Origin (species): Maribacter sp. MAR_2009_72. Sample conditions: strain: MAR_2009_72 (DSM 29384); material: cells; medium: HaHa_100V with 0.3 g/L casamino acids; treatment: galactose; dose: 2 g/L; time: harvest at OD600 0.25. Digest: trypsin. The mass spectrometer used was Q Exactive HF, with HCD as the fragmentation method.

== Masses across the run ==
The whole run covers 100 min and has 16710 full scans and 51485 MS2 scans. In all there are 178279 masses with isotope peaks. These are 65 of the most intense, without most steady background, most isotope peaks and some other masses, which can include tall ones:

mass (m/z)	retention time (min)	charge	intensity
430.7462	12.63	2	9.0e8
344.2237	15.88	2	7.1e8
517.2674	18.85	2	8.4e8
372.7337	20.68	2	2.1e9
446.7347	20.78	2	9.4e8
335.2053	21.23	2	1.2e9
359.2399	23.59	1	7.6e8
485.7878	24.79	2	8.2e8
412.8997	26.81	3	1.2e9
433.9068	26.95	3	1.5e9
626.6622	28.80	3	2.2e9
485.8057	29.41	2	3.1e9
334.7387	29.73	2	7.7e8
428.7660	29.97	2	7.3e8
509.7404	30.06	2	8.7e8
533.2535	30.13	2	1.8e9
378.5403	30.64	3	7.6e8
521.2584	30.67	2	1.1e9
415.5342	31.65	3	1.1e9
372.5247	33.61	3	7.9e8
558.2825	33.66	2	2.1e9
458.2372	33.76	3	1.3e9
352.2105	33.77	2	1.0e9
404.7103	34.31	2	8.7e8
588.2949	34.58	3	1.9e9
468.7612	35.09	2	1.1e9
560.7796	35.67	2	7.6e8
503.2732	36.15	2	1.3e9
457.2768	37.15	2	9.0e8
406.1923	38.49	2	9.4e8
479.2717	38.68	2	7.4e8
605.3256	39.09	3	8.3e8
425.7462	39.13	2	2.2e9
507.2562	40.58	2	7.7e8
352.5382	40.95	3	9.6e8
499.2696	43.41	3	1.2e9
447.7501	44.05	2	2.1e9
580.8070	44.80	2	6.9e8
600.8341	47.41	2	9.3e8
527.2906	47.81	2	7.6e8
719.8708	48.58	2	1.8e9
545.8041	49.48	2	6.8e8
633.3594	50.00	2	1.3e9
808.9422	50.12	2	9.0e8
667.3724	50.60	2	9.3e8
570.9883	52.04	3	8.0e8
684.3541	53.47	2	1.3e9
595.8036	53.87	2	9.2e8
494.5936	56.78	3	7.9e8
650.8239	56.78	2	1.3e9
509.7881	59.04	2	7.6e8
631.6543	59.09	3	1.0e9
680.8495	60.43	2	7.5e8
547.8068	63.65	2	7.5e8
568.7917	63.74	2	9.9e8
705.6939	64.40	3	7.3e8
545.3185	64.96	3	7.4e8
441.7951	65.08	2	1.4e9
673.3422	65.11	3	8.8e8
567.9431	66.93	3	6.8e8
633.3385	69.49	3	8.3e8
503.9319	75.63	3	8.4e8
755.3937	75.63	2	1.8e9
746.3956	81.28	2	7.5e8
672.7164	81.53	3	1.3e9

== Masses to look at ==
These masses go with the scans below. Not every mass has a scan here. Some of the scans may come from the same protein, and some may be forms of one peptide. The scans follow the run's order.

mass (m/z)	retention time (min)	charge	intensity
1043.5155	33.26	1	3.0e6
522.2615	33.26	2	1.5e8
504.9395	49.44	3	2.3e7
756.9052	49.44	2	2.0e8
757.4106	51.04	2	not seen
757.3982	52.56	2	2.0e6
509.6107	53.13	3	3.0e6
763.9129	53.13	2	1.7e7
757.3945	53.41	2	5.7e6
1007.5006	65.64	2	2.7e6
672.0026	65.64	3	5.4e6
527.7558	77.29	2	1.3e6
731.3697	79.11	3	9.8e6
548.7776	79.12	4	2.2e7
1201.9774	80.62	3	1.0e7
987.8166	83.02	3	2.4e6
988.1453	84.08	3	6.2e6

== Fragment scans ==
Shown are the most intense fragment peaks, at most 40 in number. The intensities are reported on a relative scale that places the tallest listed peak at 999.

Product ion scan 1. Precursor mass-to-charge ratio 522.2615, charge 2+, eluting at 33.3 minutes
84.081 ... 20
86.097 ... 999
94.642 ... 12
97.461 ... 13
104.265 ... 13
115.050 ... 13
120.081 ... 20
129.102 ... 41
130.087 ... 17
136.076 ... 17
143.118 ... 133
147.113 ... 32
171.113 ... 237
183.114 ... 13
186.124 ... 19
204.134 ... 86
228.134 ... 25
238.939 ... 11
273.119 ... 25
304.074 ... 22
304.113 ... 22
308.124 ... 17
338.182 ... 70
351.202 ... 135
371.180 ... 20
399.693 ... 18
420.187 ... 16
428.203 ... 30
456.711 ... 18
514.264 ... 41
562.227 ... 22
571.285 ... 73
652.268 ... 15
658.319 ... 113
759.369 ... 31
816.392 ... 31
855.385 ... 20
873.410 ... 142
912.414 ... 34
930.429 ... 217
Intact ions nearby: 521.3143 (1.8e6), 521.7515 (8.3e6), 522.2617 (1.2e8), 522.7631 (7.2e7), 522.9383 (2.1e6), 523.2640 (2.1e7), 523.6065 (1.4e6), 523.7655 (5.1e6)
Best match: LGGGTSGYFGK
Estimated probability: 0.99
Annotation:
y1+	147.113
y2+	204.134
y3+	351.202
y4+	514.264
y5+	571.285
y6+	658.319
y7+	759.369
y8+	816.392
y9+	873.410
y10+	930.429
b2+	171.113
b3+	228.134
y1-H2O+	129.102
y1-NH3+	130.087
y2-H2O+	186.124
y7-H2O++	371.180
y8-H2O++	399.693
y9-H2O++	428.203
y10-H2O+	912.414
y10-H2O++	456.711
a2+	143.118
int(GG)	115.050
int(GGGT)	273.119
int(SGY)	308.124
K-NH3 immonium	84.081
L/I immonium	86.097
F immonium	120.081
Y immonium	136.076

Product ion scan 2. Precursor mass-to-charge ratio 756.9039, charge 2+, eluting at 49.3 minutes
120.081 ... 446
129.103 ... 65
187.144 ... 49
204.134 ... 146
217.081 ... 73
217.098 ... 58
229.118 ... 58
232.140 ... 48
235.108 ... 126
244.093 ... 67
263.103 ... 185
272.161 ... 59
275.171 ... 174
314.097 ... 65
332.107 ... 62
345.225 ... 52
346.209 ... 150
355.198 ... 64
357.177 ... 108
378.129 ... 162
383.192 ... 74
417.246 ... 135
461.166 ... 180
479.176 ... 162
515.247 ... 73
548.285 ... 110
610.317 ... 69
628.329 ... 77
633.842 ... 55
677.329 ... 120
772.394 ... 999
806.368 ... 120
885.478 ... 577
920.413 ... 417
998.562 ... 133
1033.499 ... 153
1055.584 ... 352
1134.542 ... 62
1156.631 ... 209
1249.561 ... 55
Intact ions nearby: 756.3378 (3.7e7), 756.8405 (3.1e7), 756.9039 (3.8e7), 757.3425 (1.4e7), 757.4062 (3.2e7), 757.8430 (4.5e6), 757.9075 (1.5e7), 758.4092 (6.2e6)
Best match: LDQTGILPNSEIGR
Estimated probability: 0.99
Annotation:
y2+	232.140
y3+	345.225
y7+	772.394
y8+	885.478
y9+	998.562
y10+	1055.584
y11+	1156.631
b2+	229.118
b3+	357.177
b5+	515.247
b6+	628.329
y12-H2O++	633.842
b6-H2O+	610.317
int(SE)	217.081
int(DQ)	244.093
int(TGI)	272.161
Probably co-isolated: FDDTINEEMAAAGK/2 at m/z 756.34, with y2+ 204.134, b2+ 263.103, y3+ 275.171, y4+ 346.209, b3+ 378.129, y5+ 417.246, b4+ 479.176, y6+ 548.285, y7+ 677.329, y8+ 806.368, y9+ 920.413, y10+ 1033.499, y11+ 1134.542

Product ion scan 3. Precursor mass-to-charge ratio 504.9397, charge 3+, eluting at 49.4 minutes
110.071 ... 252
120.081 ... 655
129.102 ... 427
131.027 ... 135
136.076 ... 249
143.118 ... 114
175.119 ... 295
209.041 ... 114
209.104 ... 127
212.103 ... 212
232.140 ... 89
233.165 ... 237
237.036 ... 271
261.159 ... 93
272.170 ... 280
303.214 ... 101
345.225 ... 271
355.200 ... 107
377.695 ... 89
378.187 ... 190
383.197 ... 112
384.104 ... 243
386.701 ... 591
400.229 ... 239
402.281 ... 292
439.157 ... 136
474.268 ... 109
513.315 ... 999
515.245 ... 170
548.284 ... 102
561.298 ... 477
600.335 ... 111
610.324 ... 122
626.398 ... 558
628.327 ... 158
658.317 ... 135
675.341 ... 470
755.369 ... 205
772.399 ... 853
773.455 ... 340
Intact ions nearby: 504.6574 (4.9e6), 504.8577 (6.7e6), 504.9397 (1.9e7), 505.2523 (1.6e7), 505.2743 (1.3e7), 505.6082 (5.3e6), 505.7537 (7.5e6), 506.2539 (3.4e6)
The same neutral mass as scan 2, in a different charge state and at about the same time. The peaks in common include that scan's b5+, b6+, y2+, y3+ and y7+.
Best match: LDQTGILPNSEIGR
Estimated probability: 0.99
Annotation:
y1+	175.119
y2+	232.140
y3+	345.225
y4+	474.268
y5+	561.298
y6+	675.341
y7+	772.399
y7++	386.701
b5+	515.245
b6+	628.327
y6-NH3+	658.317
y7-NH3+	755.369
y7-H2O++	377.695
y7-NH3++	378.187
b6-H2O+	610.324
a6+	600.335

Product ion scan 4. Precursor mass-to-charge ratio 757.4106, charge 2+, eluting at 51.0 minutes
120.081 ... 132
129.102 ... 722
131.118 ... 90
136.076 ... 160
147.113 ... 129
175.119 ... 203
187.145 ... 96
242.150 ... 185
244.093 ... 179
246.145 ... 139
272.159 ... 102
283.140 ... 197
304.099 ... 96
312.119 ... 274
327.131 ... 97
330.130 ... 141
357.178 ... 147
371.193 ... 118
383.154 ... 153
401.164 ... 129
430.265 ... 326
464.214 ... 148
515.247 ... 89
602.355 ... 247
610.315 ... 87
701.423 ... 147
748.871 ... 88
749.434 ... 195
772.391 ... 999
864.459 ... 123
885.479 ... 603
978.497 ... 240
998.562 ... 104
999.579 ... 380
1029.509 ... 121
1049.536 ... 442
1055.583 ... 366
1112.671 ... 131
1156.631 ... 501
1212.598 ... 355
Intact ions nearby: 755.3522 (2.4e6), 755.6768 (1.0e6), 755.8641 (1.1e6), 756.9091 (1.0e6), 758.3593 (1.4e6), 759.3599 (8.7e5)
Best match: LDQTGILPNSEIGR selected as M+1
Estimated probability: 0.90
Annotation:
y1+	175.119
y7+	772.391
y8+	885.479
y9+	998.562
y10+	1055.583
y11+	1156.631
b3+	357.178
b5+	515.247
b6-H2O+	610.315
int(TGI)	272.159

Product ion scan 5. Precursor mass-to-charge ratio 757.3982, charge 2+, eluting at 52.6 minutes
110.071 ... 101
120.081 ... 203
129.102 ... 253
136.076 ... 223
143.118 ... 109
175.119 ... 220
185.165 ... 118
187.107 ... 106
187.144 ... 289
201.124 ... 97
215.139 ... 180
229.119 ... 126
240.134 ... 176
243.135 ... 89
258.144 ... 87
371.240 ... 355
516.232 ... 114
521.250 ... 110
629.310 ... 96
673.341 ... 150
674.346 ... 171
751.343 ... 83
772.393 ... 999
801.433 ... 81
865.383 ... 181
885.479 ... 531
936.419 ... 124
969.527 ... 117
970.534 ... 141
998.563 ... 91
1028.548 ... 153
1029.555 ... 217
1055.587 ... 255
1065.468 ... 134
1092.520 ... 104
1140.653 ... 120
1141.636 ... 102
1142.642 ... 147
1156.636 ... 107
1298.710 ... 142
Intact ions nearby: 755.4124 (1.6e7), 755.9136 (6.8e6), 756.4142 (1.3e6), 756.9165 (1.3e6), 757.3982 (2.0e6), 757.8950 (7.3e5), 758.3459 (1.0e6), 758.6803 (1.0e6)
Compared with scan 3, this peptide measures about 0.98 Da heavier. Shared peaks include that scan's y1+ and y7+. Shifted by that mass: that scan's b5+ to 516.232, b6+ to 629.310.
Best match: LDQ[Deamidated]TGILPNSEIGR
Estimated probability: 0.98
Annotation:
y1+	175.119
y7+	772.393
y8+	885.479
y9+	998.563
y10+	1055.587
y11+	1156.636
b2+	229.119
b5+	516.232
b6+	629.310
a2+	201.124

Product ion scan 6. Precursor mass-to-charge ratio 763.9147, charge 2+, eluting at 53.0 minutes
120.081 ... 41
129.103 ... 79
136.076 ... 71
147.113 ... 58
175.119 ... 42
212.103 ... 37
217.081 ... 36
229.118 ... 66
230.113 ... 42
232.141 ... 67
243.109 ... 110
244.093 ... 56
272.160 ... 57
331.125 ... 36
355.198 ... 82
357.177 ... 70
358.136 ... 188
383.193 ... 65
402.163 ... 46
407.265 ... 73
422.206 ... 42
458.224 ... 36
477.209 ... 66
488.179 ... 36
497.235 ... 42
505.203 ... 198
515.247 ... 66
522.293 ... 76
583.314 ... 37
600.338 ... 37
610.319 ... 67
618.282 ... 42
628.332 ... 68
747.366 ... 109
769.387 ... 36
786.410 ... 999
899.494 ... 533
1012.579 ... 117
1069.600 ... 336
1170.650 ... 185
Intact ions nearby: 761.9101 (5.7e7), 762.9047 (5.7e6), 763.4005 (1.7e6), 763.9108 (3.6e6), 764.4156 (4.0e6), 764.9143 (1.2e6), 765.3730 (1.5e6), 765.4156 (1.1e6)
Compared with scan 3, the neutral mass is about 14.02 Da heavier. Recurring here: that scan's b5+, b6+, y1+ and y2+. Moved by the same mass: that scan's y7+ to 786.410.
Best match: LDQTGILPNSE[Methyl]IGR
Estimated probability: 0.85
Annotation:
y1+	175.119
y2+	232.141
y7+	786.410
y8+	899.494
y9+	1012.579
y10+	1069.600
y11+	1170.650
b2+	229.118
b3+	357.177
b4+	458.224
b5+	515.247
b6+	628.332
y7-NH3+	769.387
b5-H2O+	497.235
b6-H2O+	610.319
a6+	600.338
int(PN)	212.103
int(QT)	230.113
int(DQ)	244.093
int(TGI)	272.160
int(DQTG)	402.163

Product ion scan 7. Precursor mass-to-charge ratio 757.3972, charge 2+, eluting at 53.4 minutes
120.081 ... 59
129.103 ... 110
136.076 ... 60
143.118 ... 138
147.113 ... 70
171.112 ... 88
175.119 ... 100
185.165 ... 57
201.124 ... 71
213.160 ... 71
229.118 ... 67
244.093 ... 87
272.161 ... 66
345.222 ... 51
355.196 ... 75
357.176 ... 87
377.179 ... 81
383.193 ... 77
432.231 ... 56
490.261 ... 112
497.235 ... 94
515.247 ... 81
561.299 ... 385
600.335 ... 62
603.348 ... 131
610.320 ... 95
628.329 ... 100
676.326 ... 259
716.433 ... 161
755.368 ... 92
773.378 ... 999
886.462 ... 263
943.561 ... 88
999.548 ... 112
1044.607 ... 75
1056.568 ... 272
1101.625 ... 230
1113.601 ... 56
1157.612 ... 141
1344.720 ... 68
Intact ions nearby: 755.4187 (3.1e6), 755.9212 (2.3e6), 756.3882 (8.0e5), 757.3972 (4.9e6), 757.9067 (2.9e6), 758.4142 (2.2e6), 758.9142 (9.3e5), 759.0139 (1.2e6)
Compared with scan 3, the neutral mass is about 0.98 Da heavier. Recurring here: that scan's b5+, b6+, y1+, y3+ and y5+. Shifted by that mass: that scan's y6+ to 676.326, y7+ to 773.378.
Best match: LDQTGILPN[Deamidated]SEIGR
Estimated probability: 0.99
Annotation:
y1+	175.119
y3+	345.222
y5+	561.299
y6+	676.326
y7+	773.378
y8+	886.462
y9+	999.548
y10+	1056.568
y11+	1157.612
b2+	229.118
b3+	357.176
b5+	515.247
b6+	628.329
y7-H2O+	755.368
b5-H2O+	497.235
b6-H2O+	610.320
a2+	201.124
a6+	600.335
int(GI-CO)	143.118
int(GI)	171.112
int(DQ)	244.093
int(TGI)	272.161

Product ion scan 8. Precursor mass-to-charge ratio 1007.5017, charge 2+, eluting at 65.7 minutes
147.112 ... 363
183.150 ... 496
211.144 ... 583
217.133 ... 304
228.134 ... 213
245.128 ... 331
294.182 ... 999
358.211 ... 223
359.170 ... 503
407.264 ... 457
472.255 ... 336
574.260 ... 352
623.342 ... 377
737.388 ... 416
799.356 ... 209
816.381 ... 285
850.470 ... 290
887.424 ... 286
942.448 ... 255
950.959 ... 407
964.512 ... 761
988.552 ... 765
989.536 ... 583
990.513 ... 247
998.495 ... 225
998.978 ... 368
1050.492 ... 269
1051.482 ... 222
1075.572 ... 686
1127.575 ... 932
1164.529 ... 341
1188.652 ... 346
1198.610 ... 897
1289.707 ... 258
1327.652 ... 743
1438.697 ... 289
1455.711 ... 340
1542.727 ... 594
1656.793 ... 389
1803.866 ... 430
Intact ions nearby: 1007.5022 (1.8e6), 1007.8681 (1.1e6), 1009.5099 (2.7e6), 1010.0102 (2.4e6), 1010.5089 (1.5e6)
Best match: LPFNSQEAYNLNSEIFK
Estimated probability: 0.99
Annotation:
y1+	147.112
y2+	294.182
y3+	407.264
y5+	623.342
y6+	737.388
y7+	850.470
y8+	964.512
y9+	1127.575
y10+	1198.610
y11+	1327.652
y12+	1455.711
y13+	1542.727
y14+	1656.793
y15+	1803.866
y16++	950.959
b2+	211.144
b3+	358.211
b4+	472.255
b7+	816.381
b8+	887.424
b9+	1050.492
b10+	1164.529
y12-NH3+	1438.697
y16-NH3++	942.448
b7-NH3+	799.356
a2+	183.150
parent-H2O++	998.495
parent-NH3++	998.978
int(PF-CO)	217.133
int(NL)	228.134
int(PF)	245.128
int(PFN)	359.170
int(PFNSQ)	574.260

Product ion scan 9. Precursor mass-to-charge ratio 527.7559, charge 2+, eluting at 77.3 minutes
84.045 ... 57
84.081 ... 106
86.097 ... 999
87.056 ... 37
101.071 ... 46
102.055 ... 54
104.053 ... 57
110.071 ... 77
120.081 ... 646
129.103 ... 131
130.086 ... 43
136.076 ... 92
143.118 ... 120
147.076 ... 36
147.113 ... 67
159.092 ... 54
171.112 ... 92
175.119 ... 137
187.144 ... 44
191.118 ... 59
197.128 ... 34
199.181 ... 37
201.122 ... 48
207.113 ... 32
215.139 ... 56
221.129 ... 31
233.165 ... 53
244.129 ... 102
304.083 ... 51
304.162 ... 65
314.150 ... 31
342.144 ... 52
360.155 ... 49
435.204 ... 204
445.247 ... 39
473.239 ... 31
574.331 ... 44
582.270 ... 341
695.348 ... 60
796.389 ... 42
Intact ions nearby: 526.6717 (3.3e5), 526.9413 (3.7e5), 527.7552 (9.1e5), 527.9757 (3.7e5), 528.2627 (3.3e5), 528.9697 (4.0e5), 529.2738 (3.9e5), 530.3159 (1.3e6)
Best match: [Gln->pyro-Glu]-QTFLFMER
Estimated probability: 0.99
Annotation:
y1+	175.119
y2+	304.162
y3+	435.204
y4+	582.270
y5+	695.348
b3+	360.155
b4+	473.239
b3-H2O+	342.144
a1+	84.045
a4+	445.247
L/I immonium	86.097
Q immonium	101.071
E immonium	102.055
M immonium	104.053
F immonium	120.081

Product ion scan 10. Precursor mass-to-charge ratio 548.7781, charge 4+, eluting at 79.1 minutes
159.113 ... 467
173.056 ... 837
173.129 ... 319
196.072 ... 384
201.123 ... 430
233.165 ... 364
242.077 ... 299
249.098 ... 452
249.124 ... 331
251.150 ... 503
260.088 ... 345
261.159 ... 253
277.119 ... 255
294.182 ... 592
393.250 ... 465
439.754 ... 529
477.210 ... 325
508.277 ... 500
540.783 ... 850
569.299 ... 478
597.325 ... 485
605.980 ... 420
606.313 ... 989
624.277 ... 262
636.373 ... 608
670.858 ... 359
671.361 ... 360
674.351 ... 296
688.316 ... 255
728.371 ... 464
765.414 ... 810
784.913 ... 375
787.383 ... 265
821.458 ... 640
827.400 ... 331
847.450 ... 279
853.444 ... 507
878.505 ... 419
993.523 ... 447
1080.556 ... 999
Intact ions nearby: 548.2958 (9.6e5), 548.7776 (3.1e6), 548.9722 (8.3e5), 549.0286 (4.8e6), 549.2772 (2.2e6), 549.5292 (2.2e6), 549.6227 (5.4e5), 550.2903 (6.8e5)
Best match: DGSVQHLDFLSDLEKDVFK
Estimated probability: 0.99
Annotation:
y2+	294.182
y3+	393.250
y4+	508.277
y5+	636.373
y6+	765.414
y7+	878.505
y7++	439.754
y8+	993.523
y9+	1080.556
y9++	540.783
y10++	597.325
y11++	670.858
y12++	728.371
y13++	784.913
y14++	853.444
y14+++	569.299
b2+	173.056
b3+	260.088
b6+	624.277
b3-H2O+	242.077
int(LS-CO)	173.129
int(LS)	201.123
int(FL-CO)	233.165
int(HL)	251.150
int(FL)	261.159
y11++ isotope	671.361

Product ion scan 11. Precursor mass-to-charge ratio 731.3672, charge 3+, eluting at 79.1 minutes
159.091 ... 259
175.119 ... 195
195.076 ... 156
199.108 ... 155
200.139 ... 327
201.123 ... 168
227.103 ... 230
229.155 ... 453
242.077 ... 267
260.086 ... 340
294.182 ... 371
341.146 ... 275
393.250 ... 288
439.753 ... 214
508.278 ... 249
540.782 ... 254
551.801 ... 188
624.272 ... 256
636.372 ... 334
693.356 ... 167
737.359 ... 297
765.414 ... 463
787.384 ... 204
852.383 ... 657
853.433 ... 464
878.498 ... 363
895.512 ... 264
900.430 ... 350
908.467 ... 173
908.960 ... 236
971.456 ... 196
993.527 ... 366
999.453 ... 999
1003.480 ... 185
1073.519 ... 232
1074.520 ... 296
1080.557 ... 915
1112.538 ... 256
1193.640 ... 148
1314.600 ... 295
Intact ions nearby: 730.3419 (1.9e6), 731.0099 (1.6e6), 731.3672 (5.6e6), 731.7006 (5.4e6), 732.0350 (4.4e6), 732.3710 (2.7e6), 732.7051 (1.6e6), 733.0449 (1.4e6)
The same neutral mass as scan 10, in a different charge state and at about the same time. Shared peaks include that scan's y4+, y5+, y6+, y7+, y7++, y8+, y9+ and y9++.
Best match: DGSVQHLDFLSDLEKDVFK
Estimated probability: 0.99
Annotation:
y2+	294.182
y3+	393.250
y4+	508.278
y5+	636.372
y6+	765.414
y7+	878.498
y7++	439.753
y8+	993.527
y9+	1080.557
y9++	540.782
y10+	1193.640
b3+	260.086
b6+	624.272
b7+	737.359
b8+	852.383
b9+	999.453
b10+	1112.538
b12+	1314.600
b16++	900.430
y15-H2O++	908.467
y15-NH3++	908.960
b3-H2O+	242.077
b4-H2O+	341.146
a9+	971.456
int(LS)	201.123

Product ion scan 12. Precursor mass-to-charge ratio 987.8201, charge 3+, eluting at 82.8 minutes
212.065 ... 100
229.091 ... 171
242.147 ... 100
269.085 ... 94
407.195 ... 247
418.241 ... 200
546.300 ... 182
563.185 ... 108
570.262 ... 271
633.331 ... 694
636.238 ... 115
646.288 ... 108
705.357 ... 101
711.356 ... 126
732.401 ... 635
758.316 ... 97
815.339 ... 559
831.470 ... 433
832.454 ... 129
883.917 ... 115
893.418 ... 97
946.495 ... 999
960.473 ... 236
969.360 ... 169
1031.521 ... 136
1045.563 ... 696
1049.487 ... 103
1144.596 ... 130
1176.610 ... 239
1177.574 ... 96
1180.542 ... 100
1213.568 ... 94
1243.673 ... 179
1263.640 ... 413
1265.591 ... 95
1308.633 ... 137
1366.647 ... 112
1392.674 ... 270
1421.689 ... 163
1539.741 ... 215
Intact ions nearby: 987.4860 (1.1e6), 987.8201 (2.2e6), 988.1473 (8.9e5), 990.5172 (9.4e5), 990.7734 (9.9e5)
Best match: NNGQASGAVHIMQLFESMVDVVSQGSVR selected as M+1
Estimated probability: 0.99
Annotation:
y4+	418.241
y5+	546.300
y6+	633.331
y7+	732.401
y8+	831.470
y9+	946.495
y10+	1045.563
y11+	1176.610
y12+	1263.640
y13+	1392.674
y14+	1539.741
b2+	229.091
b12+	1180.542
b13+	1308.633
b14+	1421.689
b14++	711.356
b2-NH3+	212.065
b3-NH3+	269.085
b11-H2O+	1031.521
b13-NH3++	646.288
b17-H2O++	883.917

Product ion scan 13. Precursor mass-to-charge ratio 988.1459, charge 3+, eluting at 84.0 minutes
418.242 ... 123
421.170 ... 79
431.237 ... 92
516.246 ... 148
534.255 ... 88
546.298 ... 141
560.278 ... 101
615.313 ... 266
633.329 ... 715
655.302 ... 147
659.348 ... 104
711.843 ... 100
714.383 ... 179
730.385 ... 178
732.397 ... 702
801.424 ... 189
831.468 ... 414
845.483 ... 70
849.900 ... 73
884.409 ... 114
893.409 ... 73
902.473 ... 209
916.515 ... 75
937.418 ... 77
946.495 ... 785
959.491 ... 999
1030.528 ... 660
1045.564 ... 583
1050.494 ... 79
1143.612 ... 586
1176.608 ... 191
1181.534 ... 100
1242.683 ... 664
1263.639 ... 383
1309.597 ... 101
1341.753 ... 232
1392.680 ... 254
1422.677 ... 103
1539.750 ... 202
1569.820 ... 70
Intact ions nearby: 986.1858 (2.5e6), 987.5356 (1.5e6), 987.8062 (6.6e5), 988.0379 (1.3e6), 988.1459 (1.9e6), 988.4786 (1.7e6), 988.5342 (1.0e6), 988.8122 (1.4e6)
Best match: NN[Deamidated]GQASGAVHIMQLFESMVDVVSQGSVR selected as M+1
Estimated probability: 0.75
Close rivals: N[Deamidated]NGQASGAVHIMQLFESMVDVVSQGSVR selected as M+1 0.10
Annotation (best match):
y4+	418.242
y5+	546.298
y6+	633.329
y7+	732.397
y8+	831.468
y9+	946.495
y10+	1045.564
y11+	1176.608
y12+	1263.639
y13+	1392.680
y14+	1539.750
b10+	937.418
b11+	1050.494
b12+	1181.534
b13+	1309.597
b13++	655.302
b14+	1422.677
b14++	711.843
b16++	849.900
b17++	893.409
y6-H2O+	615.313
y7-H2O+	714.383
b17-H2O++	884.409

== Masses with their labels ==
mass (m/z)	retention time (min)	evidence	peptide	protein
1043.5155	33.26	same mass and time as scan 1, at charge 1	LGGGTSGYFGK	Ribonucleoside-diphosphate reductase subunit alpha (A0A223V960)
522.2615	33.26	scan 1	LGGGTSGYFGK	Ribonucleoside-diphosphate reductase subunit alpha (A0A223V960)
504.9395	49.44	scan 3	LDQTGILPNSEIGR	-
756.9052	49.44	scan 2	LDQTGILPNSEIGR	-
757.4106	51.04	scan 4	LDQTGILPNSEIGR selected as M+1	-
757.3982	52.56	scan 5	LDQ[Deamidated]TGILPNSEIGR	-
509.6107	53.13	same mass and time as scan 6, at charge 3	LDQTGILPNSE[Methyl]IGR	-
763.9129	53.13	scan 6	LDQTGILPNSE[Methyl]IGR	-
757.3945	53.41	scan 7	LDQTGILPN[Deamidated]SEIGR	-
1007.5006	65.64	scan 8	LPFNSQEAYNLNSEIFK	a variant or close relative of Ribonucleoside-diphosphate reductase subunit alpha (A0A223V960)
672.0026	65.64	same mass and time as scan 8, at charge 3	LPFNSQEAYNLNSEIFK	a variant or close relative of Ribonucleoside-diphosphate reductase subunit alpha (A0A223V960)
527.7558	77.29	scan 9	[Gln->pyro-Glu]-QTFLFMER	Ribonucleoside-diphosphate reductase subunit alpha (A0A223V960)
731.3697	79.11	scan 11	DGSVQHLDFLSDLEKDVFK	a variant or close relative of Ribonucleoside-diphosphate reductase subunit alpha (A0A223V960)
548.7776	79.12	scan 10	DGSVQHLDFLSDLEKDVFK	a variant or close relative of Ribonucleoside-diphosphate reductase subunit alpha (A0A223V960)
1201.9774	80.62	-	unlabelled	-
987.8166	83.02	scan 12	NNGQASGAVHIMQLFESMVDVVSQGSVR selected as M+1	Ribonucleoside-diphosphate reductase subunit alpha (A0A223V960)
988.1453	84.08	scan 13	NN[Deamidated]GQASGAVHIMQLFESMVDVVSQGSVR selected as M+1 (uncertain)	Ribonucleoside-diphosphate reductase subunit alpha (A0A223V960)

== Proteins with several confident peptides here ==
- Scans 1, 8, 9, 10, 11, 12 and 13: 5 peptides of Ribonucleoside-diphosphate reductase subunit alpha (CJ263_16465, A0A223V960, Maribacter cobaltidurans) or of its close relatives.